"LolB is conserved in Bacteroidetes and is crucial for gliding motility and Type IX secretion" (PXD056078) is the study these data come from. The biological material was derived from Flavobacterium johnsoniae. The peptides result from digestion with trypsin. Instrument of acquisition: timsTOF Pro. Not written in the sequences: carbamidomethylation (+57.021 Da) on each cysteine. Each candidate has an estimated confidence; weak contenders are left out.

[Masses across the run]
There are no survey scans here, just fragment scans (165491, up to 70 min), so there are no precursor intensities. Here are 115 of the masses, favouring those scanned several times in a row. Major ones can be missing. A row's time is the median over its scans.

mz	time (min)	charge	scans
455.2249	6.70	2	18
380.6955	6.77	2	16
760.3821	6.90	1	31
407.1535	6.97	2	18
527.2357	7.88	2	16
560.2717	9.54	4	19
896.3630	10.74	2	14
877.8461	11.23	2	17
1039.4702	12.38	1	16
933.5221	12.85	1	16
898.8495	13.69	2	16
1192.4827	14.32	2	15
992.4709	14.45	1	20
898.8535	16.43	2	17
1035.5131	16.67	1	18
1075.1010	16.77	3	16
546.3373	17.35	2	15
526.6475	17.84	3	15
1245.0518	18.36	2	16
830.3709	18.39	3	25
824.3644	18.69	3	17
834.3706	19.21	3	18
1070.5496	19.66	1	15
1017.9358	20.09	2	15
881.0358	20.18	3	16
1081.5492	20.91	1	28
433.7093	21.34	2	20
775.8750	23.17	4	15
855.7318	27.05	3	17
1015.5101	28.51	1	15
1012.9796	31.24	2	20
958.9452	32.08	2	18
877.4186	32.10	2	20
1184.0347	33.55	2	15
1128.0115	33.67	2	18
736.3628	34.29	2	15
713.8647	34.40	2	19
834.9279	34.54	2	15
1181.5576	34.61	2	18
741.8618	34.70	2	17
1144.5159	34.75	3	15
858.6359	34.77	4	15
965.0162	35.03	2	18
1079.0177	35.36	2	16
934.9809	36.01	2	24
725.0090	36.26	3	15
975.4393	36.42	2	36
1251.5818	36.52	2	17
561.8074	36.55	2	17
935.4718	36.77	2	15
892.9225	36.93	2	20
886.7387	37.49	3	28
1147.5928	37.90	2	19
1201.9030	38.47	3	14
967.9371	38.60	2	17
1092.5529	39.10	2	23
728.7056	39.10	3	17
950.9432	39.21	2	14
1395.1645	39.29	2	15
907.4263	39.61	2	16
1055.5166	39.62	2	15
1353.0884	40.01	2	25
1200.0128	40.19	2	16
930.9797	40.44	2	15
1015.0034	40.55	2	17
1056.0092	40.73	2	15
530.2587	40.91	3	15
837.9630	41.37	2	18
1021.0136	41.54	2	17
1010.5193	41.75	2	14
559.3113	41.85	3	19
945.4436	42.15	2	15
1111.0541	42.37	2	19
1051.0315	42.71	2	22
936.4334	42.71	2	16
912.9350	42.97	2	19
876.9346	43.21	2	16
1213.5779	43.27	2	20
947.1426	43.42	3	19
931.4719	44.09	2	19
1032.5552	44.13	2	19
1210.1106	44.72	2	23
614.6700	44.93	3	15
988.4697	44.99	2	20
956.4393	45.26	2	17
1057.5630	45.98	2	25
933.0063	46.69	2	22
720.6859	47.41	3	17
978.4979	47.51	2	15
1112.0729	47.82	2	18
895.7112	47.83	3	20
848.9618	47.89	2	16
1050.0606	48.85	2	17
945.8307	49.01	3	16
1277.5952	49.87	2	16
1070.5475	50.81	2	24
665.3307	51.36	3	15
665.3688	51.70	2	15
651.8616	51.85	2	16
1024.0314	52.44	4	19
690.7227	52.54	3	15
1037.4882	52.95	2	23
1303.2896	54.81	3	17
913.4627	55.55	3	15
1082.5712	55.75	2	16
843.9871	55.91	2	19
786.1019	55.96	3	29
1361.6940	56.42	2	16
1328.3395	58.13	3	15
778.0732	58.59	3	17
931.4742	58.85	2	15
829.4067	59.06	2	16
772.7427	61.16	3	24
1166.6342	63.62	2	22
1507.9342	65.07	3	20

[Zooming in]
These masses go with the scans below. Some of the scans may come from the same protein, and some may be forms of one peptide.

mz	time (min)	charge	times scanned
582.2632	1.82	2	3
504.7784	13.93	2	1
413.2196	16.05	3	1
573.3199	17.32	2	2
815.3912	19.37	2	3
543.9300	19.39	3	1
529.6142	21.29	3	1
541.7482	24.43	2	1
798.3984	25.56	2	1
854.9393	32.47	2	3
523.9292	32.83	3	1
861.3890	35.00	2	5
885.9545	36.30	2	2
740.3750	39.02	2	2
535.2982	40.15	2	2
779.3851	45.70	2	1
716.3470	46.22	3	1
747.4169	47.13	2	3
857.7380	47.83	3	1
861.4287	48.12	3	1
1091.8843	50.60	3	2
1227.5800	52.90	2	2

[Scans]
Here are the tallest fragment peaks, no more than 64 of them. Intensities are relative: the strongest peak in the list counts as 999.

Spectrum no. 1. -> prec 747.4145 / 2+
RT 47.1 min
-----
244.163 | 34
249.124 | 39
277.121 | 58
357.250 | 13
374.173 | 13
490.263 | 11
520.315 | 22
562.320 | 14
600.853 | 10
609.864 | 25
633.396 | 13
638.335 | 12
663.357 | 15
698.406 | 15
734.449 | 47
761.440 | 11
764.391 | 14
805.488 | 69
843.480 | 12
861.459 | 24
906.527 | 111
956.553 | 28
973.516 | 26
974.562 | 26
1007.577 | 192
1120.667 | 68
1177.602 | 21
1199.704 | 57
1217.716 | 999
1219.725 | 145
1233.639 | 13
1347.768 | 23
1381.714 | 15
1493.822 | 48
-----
Interpreted peaks: 244.163 y(2) +PK, 357.250 y(3) +L, 520.315 y(4) +Y, 633.396 y(5) +L, 734.449 y(6) +T, 805.488 y(7) +A, 906.527 y(8) +T, 1007.577 y(9) +T, 1120.667 y(10) +I, 1217.716 y(11) +P, 277.121 b(2) +FE, 374.173 b(3) +P, 1199.704 y(11)-H2O, 600.853 y(11)-NH3(2+), 249.124 a(2), 1493.822 prec
ID: FEPITTATLYLPK, 99%
Source protein: RagB/SusD domain protein (Fjoh_0184, A5FNK0)

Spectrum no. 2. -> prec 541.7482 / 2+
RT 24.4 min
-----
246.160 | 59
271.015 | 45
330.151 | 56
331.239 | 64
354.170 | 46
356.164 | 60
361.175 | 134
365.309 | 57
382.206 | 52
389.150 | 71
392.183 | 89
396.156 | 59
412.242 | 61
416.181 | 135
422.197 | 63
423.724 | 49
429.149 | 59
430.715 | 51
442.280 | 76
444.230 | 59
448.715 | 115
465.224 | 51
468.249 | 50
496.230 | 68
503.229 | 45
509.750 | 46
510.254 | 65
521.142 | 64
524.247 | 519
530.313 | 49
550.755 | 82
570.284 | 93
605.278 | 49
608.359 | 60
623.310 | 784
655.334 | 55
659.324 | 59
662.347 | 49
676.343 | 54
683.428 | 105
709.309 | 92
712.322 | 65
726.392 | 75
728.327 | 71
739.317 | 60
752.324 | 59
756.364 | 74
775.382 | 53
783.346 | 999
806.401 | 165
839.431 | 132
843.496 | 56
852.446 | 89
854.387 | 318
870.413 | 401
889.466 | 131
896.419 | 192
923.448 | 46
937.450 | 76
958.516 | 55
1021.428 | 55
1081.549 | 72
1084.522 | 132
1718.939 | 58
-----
Interpreted peaks: 246.160 y(2) +AR, 524.247 y(4) +YD, 623.310 y(5) +V, 783.346 y(6) +C, 392.183 y(6)(2+), 896.419 y(7) +L, 448.715 y(7)(2+), 389.150 DLC internal
ID: ADLCVYDAR, 98%
Source protein: RagB/SusD domain protein (Fjoh_0184, A5FNK0)

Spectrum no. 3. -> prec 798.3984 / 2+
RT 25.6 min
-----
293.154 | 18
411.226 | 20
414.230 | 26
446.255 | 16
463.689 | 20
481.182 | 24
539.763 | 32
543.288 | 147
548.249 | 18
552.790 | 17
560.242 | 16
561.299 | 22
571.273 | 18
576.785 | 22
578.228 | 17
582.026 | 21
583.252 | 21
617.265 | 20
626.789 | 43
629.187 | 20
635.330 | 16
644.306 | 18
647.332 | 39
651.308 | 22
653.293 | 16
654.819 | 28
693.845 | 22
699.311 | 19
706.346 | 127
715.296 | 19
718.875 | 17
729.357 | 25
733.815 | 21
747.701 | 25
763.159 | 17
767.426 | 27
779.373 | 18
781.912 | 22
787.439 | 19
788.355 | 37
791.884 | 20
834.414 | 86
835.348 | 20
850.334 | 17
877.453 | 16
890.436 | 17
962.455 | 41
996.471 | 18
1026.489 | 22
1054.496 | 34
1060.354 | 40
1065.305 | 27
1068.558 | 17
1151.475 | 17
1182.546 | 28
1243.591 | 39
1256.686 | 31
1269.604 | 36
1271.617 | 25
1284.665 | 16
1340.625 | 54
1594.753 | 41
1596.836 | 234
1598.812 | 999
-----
Interpreted peaks: 543.288 y(5), 706.346 y(6) +Y, 834.414 y(7) +Q, 962.455 y(8) +Q, 1182.546 y(10) +GY, 1269.604 y(11) +S, 1340.625 y(12) +A, 414.230 b(5), 890.436 b(9), 626.789 y(11)-NH3(2+), 583.252 YQQY internal
ID: ALAASGYQQYPDGVR, 99%
Source protein: RagB/SusD domain protein (Fjoh_0184, A5FNK0)

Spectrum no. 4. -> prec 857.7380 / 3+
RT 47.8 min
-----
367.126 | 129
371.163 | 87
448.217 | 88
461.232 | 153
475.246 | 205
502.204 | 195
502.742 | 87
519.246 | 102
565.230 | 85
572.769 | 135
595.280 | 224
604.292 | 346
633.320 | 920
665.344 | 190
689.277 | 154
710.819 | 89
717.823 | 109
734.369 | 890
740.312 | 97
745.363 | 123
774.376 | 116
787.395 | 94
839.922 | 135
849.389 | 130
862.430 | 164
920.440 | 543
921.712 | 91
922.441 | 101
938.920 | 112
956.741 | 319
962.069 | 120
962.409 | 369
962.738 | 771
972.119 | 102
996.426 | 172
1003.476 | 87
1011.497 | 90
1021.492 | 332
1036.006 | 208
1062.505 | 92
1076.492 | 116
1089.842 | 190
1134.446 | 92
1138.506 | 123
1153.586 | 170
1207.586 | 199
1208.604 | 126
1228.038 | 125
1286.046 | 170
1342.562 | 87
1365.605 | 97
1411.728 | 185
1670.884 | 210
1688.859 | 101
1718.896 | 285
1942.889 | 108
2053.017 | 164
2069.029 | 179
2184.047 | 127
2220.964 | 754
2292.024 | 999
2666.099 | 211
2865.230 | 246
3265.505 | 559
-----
Interpreted peaks: 475.246 y(5), 633.320 y(7) +GT, 734.369 y(8) +T, 920.440 y(9) +W, 1021.492 y(10) +T, 1207.586 y(11) +W, 604.292 y(11)(2+), 2069.029 y(20), 1003.476 y(10)-H2O, 502.742 y(10)-NH3(2+), 595.280 y(11)-H2O(2+), 745.363 y(14)-NH3(2+), 371.163 b(4)-H2O, 740.312 b(8)-H2O
ID: GETTNPGTGYSSIVWTWTGTAADAK, 90%
Source protein: RagB/SusD domain protein (Fjoh_0184, A5FNK0)

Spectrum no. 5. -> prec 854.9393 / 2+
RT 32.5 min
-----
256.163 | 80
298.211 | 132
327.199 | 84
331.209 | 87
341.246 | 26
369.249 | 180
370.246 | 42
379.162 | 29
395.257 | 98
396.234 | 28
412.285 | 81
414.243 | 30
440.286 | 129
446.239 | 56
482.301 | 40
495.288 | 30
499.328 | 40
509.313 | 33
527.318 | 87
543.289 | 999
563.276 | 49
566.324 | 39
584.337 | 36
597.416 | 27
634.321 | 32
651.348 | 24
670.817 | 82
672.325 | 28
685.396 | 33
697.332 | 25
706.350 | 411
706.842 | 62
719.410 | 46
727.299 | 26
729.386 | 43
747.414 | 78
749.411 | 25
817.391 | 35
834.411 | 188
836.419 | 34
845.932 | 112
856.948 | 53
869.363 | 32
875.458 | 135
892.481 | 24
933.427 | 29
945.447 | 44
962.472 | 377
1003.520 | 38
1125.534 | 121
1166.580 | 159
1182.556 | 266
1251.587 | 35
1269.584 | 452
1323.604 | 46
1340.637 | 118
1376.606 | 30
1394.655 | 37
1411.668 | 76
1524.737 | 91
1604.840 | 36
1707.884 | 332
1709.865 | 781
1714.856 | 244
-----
Compared with scan 3, this peptide measures about 113.08 Da heavier. Recurring here: scan 3's y(5), y(6), y(7), y(8), y(10), y(11) and y(12). Shifted by that mass: that scan's b(5) to 527.318 (b(6) here), b(9) to 1003.520 (b(10) here).
Interpreted peaks: 331.209 y(3) +GVR, 446.239 y(4) +D, 543.289 y(5) +P, 706.350 y(6) +Y, 834.411 y(7) +Q, 962.472 y(8) +Q, 1125.534 y(9) +Y, 563.276 y(9)(2+), 1182.556 y(10) +G, 1269.584 y(11) +S, 1340.637 y(12) +A, 670.817 y(12)(2+), 1411.668 y(13) +A, 1524.737 y(14) +L, 298.211 b(3) +LAL, 369.249 b(4) +A, 440.286 b(5) +A, 527.318 b(6) +S, 584.337 b(7) +G, 747.414 b(8) +Y, 875.458 b(9) +Q, 1003.520 b(10) +Q, 1166.580 b(11) +Y, 817.391 y(7)-NH3, 945.447 y(8)-NH3, 1251.587 y(11)-H2O, 1323.604 y(12)-NH3, 1394.655 y(13)-NH3, 697.332 y(13)-H2O(2+), 509.313 b(6)-H2O, 566.324 b(7)-H2O, 729.386 b(8)-H2O, 499.328 a(6), 719.410 a(8), 845.932 prec-H2O(2+), 379.162 ASGY internal
ID: LALAASGYQQYPDGVR, 99%
Source protein: RagB/SusD domain protein (Fjoh_0184, A5FNK0)

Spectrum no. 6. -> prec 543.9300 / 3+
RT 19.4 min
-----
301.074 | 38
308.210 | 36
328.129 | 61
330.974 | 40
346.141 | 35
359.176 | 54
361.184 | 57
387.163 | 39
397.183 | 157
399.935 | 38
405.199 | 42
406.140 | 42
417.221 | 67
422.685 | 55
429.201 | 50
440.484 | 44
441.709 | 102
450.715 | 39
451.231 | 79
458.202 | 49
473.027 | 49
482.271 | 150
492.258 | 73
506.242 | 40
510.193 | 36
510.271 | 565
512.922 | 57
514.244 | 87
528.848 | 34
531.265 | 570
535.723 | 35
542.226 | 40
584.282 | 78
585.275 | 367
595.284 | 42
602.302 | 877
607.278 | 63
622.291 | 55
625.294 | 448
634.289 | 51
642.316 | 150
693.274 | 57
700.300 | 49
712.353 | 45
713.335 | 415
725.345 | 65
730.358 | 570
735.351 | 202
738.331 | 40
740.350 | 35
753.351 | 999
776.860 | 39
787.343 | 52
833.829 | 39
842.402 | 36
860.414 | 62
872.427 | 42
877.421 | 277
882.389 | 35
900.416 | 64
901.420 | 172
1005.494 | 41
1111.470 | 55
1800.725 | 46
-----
Interpreted peaks: 417.221 y(4), 531.265 y(5) +N, 602.302 y(6) +A, 730.358 y(7) +Q, 877.421 y(8) +F, 1005.494 y(9) +Q, 397.183 b(4), 510.271 b(5) +I, 625.294 b(6) +D, 753.351 b(7) +Q, 900.416 b(8) +F, 450.715 b(8)(2+), 607.278 b(11)(2+) +QAN, 514.244 y(5)-NH3, 585.275 y(6)-NH3, 713.335 y(7)-NH3, 860.414 y(8)-NH3, 492.258 b(5)-H2O, 735.351 b(7)-H2O, 441.709 b(8)-H2O(2+), 482.271 a(5), 872.427 a(8)
ID: HTSAIDQFQANGANR, 99%
Source protein: RagB/SusD domain protein (Fjoh_0184, A5FNK0)

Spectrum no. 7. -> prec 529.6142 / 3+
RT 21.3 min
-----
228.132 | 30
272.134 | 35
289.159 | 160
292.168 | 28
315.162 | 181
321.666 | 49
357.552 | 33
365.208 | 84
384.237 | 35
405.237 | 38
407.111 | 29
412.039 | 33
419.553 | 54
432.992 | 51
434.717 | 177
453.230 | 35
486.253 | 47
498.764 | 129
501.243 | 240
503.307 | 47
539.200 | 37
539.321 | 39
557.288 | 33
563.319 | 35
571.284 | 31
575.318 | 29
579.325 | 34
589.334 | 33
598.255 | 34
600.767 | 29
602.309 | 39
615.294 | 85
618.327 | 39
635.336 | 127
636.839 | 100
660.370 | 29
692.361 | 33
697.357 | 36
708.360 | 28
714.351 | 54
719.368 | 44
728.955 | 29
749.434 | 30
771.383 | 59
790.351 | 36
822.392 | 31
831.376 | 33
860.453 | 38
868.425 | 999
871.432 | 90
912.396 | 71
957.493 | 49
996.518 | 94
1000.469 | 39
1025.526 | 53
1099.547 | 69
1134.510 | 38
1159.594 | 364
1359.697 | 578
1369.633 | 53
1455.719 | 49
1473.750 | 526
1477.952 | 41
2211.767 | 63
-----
Interpreted peaks: 289.159 y(2) +NR, 501.243 y(4) +PD, 615.294 y(5) +N, 714.351 y(6) +V, 771.383 y(7) +G, 868.425 y(8) +P, 434.717 y(8)(2+), 996.518 y(9) +K, 498.764 y(9)(2+), 1159.594 y(10) +Y, 636.839 y(11)(2+) +L, 1359.697 y(12) +S, 1473.750 y(13) +N, 228.132 b(2) +IN, 315.162 b(3) +S, 272.134 y(2)-NH3, 598.255 y(5)-NH3, 571.284 y(10)-H2O(2+), 1455.719 y(13)-H2O
ID: INSLYKPGVNPDNR, 99%
Source protein: RagB/SusD domain protein (Fjoh_0184, A5FNK0)

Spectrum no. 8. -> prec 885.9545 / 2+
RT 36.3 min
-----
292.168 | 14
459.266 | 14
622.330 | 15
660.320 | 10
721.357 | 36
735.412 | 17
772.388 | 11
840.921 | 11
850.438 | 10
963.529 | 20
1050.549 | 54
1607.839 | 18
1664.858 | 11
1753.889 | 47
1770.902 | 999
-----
Interpreted peaks: 459.266 y(4), 622.330 y(5) +Y, 735.412 y(6) +I, 850.438 y(7) +D, 963.529 y(8) +L, 1050.549 y(9) +S, 1607.839 y(14), 292.168 b(2) +YK, 721.357 b(6), 1770.902 prec
ID: YKTDNVSLDIYGLNR, 99%
Source protein: RagB/SusD domain protein (Fjoh_0184, A5FNK0)

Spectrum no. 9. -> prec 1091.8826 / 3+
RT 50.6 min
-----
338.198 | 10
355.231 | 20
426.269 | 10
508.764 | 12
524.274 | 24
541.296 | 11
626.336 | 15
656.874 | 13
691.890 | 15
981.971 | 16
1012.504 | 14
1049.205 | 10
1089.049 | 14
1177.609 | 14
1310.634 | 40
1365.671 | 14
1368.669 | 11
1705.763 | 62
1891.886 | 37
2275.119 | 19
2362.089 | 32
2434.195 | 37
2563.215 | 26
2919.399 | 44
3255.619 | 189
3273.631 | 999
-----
Interpreted peaks: 626.336 y(5), 1365.671 y(12), 1891.886 y(16), 981.971 y(17)(2+) +A, 2434.195 y(22), 2563.215 y(23) +E, 1310.634 y(24)(2+) +G, 2919.399 y(27) +ADL, 355.231 b(3) +QLI, 426.269 b(4) +A, 541.296 b(5) +D, 524.274 b(5)-NH3, 3273.631 prec
ID: QLIADLGEASTLVAWPNETSYTSTVEHVNK, 90%
Source protein: RagB/SusD domain protein (Fjoh_0184, A5FNK0)

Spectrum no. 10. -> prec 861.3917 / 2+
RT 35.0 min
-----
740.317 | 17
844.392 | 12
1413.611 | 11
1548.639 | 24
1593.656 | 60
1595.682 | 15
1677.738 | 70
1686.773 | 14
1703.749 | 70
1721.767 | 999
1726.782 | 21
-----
Interpreted peaks: none made
ID: unidentified

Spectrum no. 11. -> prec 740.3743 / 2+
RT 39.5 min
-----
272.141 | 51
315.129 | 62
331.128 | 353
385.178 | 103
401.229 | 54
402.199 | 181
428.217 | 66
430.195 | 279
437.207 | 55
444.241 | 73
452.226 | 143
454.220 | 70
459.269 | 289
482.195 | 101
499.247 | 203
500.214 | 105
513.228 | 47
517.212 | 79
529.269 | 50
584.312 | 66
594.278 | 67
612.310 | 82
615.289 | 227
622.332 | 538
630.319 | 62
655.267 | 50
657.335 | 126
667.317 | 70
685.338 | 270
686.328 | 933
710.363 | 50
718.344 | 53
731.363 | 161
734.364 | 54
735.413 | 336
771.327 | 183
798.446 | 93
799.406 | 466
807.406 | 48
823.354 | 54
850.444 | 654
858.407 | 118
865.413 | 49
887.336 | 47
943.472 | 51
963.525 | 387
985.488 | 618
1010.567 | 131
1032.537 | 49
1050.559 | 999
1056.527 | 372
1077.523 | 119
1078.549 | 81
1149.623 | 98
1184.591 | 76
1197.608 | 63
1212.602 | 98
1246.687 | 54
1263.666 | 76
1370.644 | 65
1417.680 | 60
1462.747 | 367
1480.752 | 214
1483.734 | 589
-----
Against scan 8, the neutral mass is about 291.16 Da lighter. Recurring here: scan 8's y(4), y(5), y(6), y(7), y(8) and y(9). Shifted by that mass: that scan's b(6) to 430.195 (b(4) here).
Interpreted peaks: 459.269 y(4), 622.332 y(5) +Y, 735.413 y(6) +I, 850.444 y(7) +D, 963.525 y(8) +L, 1050.559 y(9) +S, 1149.623 y(10) +V, 1263.666 y(11) +N, 331.128 b(3) +TDN, 430.195 b(4) +V, 630.319 b(6) +SL, 858.407 b(8) +DI, 1032.537 y(9)-H2O, 612.310 b(6)-H2O, 402.199 a(4), 731.363 prec-H2O(2+)
ID: TDNVSLDIYGLNR, 99%
Source protein: RagB/SusD domain protein (Fjoh_0184, A5FNK0)

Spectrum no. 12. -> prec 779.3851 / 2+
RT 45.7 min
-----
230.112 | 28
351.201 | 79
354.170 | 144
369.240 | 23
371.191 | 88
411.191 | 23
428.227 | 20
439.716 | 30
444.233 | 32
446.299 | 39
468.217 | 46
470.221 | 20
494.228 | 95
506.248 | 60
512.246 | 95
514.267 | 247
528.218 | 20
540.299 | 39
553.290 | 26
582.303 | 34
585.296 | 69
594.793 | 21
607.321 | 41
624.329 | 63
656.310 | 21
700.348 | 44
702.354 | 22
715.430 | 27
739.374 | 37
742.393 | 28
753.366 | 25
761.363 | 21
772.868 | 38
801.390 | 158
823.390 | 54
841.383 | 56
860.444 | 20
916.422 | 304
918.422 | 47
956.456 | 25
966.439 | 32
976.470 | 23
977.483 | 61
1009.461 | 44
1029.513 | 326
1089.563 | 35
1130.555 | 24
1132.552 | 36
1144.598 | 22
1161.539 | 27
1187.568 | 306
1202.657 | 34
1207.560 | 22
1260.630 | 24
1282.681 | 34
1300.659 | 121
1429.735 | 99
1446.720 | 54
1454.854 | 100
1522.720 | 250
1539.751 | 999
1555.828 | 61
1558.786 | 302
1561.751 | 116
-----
Interpreted peaks: 351.201 y(3) +FGK, 514.267 y(4) +Y, 700.348 y(5) +W, 801.390 y(6) +T, 916.422 y(7) +D, 1029.513 y(8) +L, 1130.555 y(9) +T, 1187.568 y(10) +G, 1300.659 y(11) +L, 371.191 b(3) +QEL, 1207.560 b(10), 506.248 y(8)-H2O(2+), 585.296 y(10)-H2O(2+), 354.170 b(3)-NH3, 411.191 b(4)-NH3, 624.329 b(6)-H2O, 739.374 b(7)-H2O, 841.383 b(8)-NH3, 230.112 a(2)
ID: QELGTLDTWYFGK, 99%
Source protein: RagB/SusD domain protein (Fjoh_0184, A5FNK0)

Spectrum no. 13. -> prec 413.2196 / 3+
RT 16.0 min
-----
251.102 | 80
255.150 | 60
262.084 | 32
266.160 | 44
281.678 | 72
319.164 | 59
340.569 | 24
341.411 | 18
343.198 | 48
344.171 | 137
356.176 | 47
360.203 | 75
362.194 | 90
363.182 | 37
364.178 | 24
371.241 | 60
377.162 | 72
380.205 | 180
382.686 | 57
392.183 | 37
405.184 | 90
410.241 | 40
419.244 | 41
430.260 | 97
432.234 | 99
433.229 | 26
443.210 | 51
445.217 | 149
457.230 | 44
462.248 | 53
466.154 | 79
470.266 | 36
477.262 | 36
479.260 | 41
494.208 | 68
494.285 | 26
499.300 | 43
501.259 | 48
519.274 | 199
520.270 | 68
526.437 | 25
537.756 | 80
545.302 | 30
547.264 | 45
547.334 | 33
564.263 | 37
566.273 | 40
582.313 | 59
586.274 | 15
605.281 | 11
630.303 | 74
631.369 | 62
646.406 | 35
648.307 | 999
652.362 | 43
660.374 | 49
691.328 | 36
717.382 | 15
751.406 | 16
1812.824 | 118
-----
Interpreted peaks: 462.248 y(3) +TWR, 519.274 y(4) +G, 648.307 y(5) +E, 266.160 b(2) +KH, 380.205 b(3) +N, 477.262 b(4) +P, 344.171 y(2)-NH3, 445.217 y(3)-NH3, 501.259 y(4)-H2O, 630.303 y(5)-H2O, 362.194 b(3)-H2O, 363.182 b(3)-NH3
ID: KHNPIEGTWR, 99%
Source protein: Lipocalin-like domain-containing protein (SAMN05444388_102465, A0A1M5JC09)

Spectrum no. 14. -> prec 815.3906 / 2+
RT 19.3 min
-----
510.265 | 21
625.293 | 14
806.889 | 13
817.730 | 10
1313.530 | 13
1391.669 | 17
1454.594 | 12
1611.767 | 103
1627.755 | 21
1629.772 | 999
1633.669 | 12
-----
Interpreted peaks: 1391.669 y(13), 510.265 b(5), 625.293 b(6) +D, 806.889 prec-NH3(2+), 1629.772 prec
ID: HTSAIDQFQANGANR, 60%
Source protein: RagB/SusD domain protein (Fjoh_0184, A5FNK0), if the peptide is right

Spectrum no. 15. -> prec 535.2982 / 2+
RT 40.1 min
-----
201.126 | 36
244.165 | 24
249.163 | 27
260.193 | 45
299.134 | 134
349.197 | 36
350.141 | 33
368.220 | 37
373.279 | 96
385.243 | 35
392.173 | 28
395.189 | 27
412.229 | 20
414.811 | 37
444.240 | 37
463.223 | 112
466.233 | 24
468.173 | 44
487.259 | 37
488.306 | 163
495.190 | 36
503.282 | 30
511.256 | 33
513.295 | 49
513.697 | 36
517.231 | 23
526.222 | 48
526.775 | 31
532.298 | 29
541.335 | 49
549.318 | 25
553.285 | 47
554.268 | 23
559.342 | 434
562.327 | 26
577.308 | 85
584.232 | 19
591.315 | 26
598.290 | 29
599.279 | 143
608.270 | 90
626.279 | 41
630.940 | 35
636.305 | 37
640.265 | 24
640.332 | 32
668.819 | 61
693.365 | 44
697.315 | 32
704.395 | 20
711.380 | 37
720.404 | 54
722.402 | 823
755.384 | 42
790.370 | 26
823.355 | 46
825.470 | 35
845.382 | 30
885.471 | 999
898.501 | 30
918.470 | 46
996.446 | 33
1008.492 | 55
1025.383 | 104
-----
Interpreted peaks: 260.193 y(2) +LK, 373.279 y(3) +L, 488.306 y(4) +D, 559.342 y(5) +A, 722.402 y(6) +Y, 885.471 y(7) +Y, 511.256 b(4), 697.315 b(6) +AD, 541.335 y(5)-H2O, 704.395 y(6)-H2O, 526.775 prec-NH3(2+)
ID: AIYYADLLK, 99%
Source protein: RagB/SusD domain protein (Fjoh_0184, A5FNK0)

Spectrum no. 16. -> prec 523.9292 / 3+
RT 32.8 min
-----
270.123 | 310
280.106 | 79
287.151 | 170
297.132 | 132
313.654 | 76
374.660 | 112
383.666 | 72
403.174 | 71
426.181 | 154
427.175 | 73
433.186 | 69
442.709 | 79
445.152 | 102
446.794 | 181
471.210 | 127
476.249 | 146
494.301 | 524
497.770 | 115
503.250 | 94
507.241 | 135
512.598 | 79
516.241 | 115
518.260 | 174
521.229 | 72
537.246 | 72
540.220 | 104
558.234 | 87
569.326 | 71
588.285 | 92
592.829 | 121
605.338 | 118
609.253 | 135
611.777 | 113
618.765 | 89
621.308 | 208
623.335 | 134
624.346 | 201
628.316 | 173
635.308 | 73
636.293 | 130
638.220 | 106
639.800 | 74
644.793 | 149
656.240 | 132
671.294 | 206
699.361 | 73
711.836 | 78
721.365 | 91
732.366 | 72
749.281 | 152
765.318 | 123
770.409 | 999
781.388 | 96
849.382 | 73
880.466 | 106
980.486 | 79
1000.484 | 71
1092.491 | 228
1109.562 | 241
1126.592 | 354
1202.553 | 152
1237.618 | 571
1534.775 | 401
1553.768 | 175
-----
Interpreted peaks: 494.301 y(4), 623.335 y(5) +E, 770.409 y(6) +F, 1126.592 y(9) +NNK, 628.316 y(10)(2+) +E, 721.365 y(11)(2+) +W, 558.234 b(4), 605.338 y(5)-H2O, 497.770 y(8)-H2O(2+), 1109.562 y(9)-NH3, 1237.618 y(10)-H2O, 297.132 b(2)-H2O, 426.181 b(3)-H2O, 540.220 b(4)-H2O, 287.151 a(2), 518.260 prec-NH3(3+)
ID: QWENNKFEFTVK, 99%
Source protein: Lipocalin-like domain-containing protein (SAMN05444388_102465, A0A1M5JC09)

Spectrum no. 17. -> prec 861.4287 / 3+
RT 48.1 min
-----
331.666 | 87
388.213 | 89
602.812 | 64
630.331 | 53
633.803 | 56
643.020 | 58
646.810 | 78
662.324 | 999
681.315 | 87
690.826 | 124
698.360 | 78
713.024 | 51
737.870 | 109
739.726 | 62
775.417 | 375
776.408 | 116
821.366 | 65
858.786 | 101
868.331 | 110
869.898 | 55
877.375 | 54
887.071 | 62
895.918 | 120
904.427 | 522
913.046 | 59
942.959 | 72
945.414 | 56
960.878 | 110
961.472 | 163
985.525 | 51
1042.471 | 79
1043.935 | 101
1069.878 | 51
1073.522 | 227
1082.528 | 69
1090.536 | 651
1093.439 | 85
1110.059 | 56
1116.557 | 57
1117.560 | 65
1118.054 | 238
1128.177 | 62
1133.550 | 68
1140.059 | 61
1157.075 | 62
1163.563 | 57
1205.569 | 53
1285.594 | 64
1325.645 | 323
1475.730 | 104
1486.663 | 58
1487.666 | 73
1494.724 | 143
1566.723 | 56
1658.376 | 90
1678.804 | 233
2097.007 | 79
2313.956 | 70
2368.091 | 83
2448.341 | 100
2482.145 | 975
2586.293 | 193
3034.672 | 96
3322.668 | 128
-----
Interpreted peaks: 662.324 y(6), 331.666 y(6)(2+), 775.417 y(7) +L, 388.213 y(7)(2+), 1090.536 y(9) +WE, 776.408 b(6), 1163.563 b(11), 646.810 b(12)(2+) +E, 1678.804 b(15) +SLW, 904.427 b(16)(2+) +E, 1073.522 y(9)-NH3, 961.472 b(8)-NH3, 681.315 b(13)-H2O(2+), 1475.730 b(14)-NH3, 737.870 b(14)-H2O(2+), 895.918 b(16)-NH3(2+)
ID: KYNQEITTAGGESLWELPFADGR, 90%
Source protein: RagB/SusD domain protein (Fjoh_0184, A5FNK0)

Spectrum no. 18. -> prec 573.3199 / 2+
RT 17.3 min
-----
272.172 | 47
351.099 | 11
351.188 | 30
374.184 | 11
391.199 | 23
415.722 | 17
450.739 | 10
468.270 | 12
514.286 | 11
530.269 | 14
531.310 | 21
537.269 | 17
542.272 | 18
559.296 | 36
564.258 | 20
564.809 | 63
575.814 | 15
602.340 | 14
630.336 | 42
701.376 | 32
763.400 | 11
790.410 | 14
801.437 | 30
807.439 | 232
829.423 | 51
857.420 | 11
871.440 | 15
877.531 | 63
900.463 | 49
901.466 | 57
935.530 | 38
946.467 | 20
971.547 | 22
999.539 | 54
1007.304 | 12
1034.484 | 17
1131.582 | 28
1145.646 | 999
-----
Interpreted peaks: 559.296 b(5), 630.336 b(6) +A, 701.376 b(7) +A, 351.188 b(7)(2+), 829.423 b(8) +Q, 900.463 b(9) +A, 450.739 b(9)(2+), 999.539 b(10) +V, 971.547 y(10)-H2O, 374.184 b(3)-NH3, 542.272 b(5)-NH3, 602.340 a(6), 801.437 a(8), 564.809 prec-NH3(2+), 1145.646 prec
ID: RSFPAAAQAVK, 90%
Source protein: RagB/SusD domain protein (Fjoh_0184, A5FNK0)

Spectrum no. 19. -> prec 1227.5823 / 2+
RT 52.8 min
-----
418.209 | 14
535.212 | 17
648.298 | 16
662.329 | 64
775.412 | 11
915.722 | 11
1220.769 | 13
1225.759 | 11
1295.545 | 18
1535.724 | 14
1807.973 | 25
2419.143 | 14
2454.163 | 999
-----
Relative to scan 17, the neutral mass is about 128.11 Da lighter. The peaks in common include scan 17's y(6) and y(7). Shifted by that mass: that scan's b(6) to 648.298 (b(5) here).
Interpreted peaks: 418.209 y(4), 662.329 y(6) +PF, 775.412 y(7) +L, 535.212 b(4), 648.298 b(5) +I, 2454.163 prec
ID: YNQEITTAGGESLWELPFADGR, 60%
Source protein: RagB/SusD domain protein (Fjoh_0184, A5FNK0), if the peptide is right

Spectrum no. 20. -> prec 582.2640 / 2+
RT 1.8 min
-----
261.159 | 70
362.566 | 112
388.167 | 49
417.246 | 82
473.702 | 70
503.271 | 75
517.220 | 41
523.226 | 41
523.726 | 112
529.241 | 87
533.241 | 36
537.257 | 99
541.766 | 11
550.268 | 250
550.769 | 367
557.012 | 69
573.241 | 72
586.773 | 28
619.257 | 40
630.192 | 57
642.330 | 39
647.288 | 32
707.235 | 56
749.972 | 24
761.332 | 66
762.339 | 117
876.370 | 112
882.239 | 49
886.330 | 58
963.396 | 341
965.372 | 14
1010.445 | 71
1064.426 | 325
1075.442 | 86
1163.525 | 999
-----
Interpreted peaks: 261.159 y(2) +NK, 417.246 y(4) +GV, 647.288 y(6) +DD, 761.332 y(7) +N, 876.370 y(8) +D, 963.396 y(9) +S, 1064.426 y(10) +T, 517.220 b(5), 523.726 y(10)-H2O(2+), 886.330 b(9)-NH3
ID: VTSDNDDGVNK, 99%
Source protein: RagB/SusD domain protein (Fjoh_0184, A5FNK0)

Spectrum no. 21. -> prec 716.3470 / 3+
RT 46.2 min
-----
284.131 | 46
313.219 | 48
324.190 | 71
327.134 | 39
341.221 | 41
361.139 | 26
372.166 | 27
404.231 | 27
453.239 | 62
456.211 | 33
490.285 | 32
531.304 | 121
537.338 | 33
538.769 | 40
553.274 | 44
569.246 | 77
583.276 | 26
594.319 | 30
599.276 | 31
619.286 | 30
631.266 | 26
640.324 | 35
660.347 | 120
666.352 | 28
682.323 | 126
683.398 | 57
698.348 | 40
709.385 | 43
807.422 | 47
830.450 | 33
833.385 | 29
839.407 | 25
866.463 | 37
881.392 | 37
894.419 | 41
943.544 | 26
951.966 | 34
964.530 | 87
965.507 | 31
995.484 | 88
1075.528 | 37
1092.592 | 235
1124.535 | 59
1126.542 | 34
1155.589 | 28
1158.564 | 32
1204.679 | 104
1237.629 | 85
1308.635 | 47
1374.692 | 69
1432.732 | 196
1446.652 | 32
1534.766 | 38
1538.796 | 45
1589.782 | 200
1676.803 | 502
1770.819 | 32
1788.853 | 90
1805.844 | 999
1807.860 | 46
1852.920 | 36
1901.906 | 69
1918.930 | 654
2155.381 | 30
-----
Interpreted peaks: 531.304 y(4), 660.347 y(5) +E, 807.422 y(6) +F, 995.484 y(8) +ST, 1124.535 y(9) +E, 1237.629 y(10) +L, 1374.692 y(11) +H, 1589.782 y(14) +GSA, 1676.803 y(15) +S, 1805.844 y(16) +E, 1918.930 y(17) +I, 894.419 y(16)-H2O(2+), 1901.906 y(17)-NH3, 324.190 b(3)-H2O, 453.239 b(4)-H2O
ID: EVIESGSAHLESTFEGLWR, 99%
Source protein: RagB/SusD domain protein (Fjoh_0184, A5FNK0)

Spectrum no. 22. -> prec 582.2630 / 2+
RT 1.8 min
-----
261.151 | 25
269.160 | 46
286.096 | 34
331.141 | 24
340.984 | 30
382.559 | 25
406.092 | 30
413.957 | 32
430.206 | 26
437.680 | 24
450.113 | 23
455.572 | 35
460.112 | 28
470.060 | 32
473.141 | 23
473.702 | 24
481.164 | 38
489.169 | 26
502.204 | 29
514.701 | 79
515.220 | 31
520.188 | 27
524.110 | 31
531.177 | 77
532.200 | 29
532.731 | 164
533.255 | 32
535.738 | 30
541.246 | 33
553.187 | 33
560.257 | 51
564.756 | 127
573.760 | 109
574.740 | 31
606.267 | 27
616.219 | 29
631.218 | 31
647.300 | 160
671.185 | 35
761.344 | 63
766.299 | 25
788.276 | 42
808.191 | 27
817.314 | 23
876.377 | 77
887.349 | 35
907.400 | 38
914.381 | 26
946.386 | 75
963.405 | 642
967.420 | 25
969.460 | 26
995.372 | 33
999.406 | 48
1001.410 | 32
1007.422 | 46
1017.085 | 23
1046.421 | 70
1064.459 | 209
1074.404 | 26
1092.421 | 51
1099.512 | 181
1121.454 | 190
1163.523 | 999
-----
The same precursor as scan 20 and at about the same time. The peaks in common include scan 20's y(2), y(6), y(7), y(8) and y(9).
Interpreted peaks: 261.151 y(2) +NK, 647.300 y(6), 761.344 y(7) +N, 876.377 y(8) +D, 963.405 y(9) +S, 1064.459 y(10) +T, 532.731 y(10)(2+), 946.386 y(9)-NH3, 999.406 b(10)-H2O, 573.760 prec-NH3(2+), 1163.523 prec
ID: VTSDNDDGVNK, 99%
Source protein: RagB/SusD domain protein (Fjoh_0184, A5FNK0)

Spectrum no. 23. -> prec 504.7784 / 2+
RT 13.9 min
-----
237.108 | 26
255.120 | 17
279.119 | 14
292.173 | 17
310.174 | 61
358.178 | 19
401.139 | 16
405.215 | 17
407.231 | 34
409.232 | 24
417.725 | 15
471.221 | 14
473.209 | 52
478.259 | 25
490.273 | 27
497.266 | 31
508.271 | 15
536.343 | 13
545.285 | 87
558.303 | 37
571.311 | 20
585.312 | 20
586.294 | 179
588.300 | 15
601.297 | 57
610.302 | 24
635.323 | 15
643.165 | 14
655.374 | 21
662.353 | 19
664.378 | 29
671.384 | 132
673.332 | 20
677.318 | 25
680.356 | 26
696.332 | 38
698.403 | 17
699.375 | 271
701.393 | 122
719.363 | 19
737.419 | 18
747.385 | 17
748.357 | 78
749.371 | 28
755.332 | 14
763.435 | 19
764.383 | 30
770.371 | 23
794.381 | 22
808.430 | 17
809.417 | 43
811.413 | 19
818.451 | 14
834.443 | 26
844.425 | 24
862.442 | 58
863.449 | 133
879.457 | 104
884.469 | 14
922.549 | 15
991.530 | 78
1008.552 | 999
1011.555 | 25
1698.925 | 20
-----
Interpreted peaks: 310.174 y(2) +YK, 536.343 y(4) +II, 358.178 b(3) +SNR, 473.209 b(4) +D, 237.108 b(4)(2+), 586.294 b(5) +I, 699.375 b(6) +I, 862.442 b(7) +Y, 844.425 b(7)-H2O, 671.384 a(6), 834.443 a(7)
ID: SNRDIIYK, 90%
Source protein: RagB/SusD domain protein (Fjoh_0184, A5FNK0)

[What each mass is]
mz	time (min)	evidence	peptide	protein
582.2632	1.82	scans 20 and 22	VTSDNDDGVNK	RagB/SusD domain protein (A5FNK0)
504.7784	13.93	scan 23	SNRDIIYK	RagB/SusD domain protein (A5FNK0)
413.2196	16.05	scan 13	KHNPIEGTWR	Lipocalin-like domain-containing protein (A0A1M5JC09)
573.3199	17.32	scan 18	RSFPAAAQAVK	RagB/SusD domain protein (A5FNK0)
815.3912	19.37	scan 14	HTSAIDQFQANGANR (uncertain)	RagB/SusD domain protein (A5FNK0), if the peptide is right
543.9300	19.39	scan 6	HTSAIDQFQANGANR	RagB/SusD domain protein (A5FNK0)
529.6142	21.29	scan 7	INSLYKPGVNPDNR	RagB/SusD domain protein (A5FNK0)
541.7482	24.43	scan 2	ADLCVYDAR	RagB/SusD domain protein (A5FNK0)
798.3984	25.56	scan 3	ALAASGYQQYPDGVR	RagB/SusD domain protein (A5FNK0)
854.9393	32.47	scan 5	LALAASGYQQYPDGVR	RagB/SusD domain protein (A5FNK0)
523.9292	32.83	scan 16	QWENNKFEFTVK	Lipocalin-like domain-containing protein (A0A1M5JC09)
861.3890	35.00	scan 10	unlabelled	-
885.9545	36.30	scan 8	YKTDNVSLDIYGLNR	RagB/SusD domain protein (A5FNK0)
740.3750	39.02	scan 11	TDNVSLDIYGLNR	RagB/SusD domain protein (A5FNK0)
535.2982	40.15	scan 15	AIYYADLLK	RagB/SusD domain protein (A5FNK0)
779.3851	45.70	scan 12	QELGTLDTWYFGK	RagB/SusD domain protein (A5FNK0)
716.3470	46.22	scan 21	EVIESGSAHLESTFEGLWR	RagB/SusD domain protein (A5FNK0)
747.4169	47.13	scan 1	FEPITTATLYLPK	RagB/SusD domain protein (A5FNK0)
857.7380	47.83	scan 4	GETTNPGTGYSSIVWTWTGTAADAK	RagB/SusD domain protein (A5FNK0)
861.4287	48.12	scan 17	KYNQEITTAGGESLWELPFADGR	RagB/SusD domain protein (A5FNK0)
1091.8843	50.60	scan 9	QLIADLGEASTLVAWPNETSYTSTVEHVNK	RagB/SusD domain protein (A5FNK0)
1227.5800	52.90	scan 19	YNQEITTAGGESLWELPFADGR (uncertain)	RagB/SusD domain protein (A5FNK0), if the peptide is right

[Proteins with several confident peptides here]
- Scans 1, 2, 3, 4, 5, 6, 7, 8, 9, 11, 12, 15, 17, 18, 20, 21, 22 and 23: 17 peptides of RagB/SusD domain protein (Fjoh_0184, A5FNK0). These scans cover residues 91-99, 153-161, 170-220, 230-245, 267-308, 319-333, 377-389, 399-409, 444-454 and 528-581 of its 604 residues. Scans 14 and 19 may belong here too.
- Scans 13 and 16: 2 peptides of Lipocalin-like domain-containing protein (SAMN05444388_102465, A0A1M5JC09). These scans cover residues 22-31 and 105-116 of its 147 residues.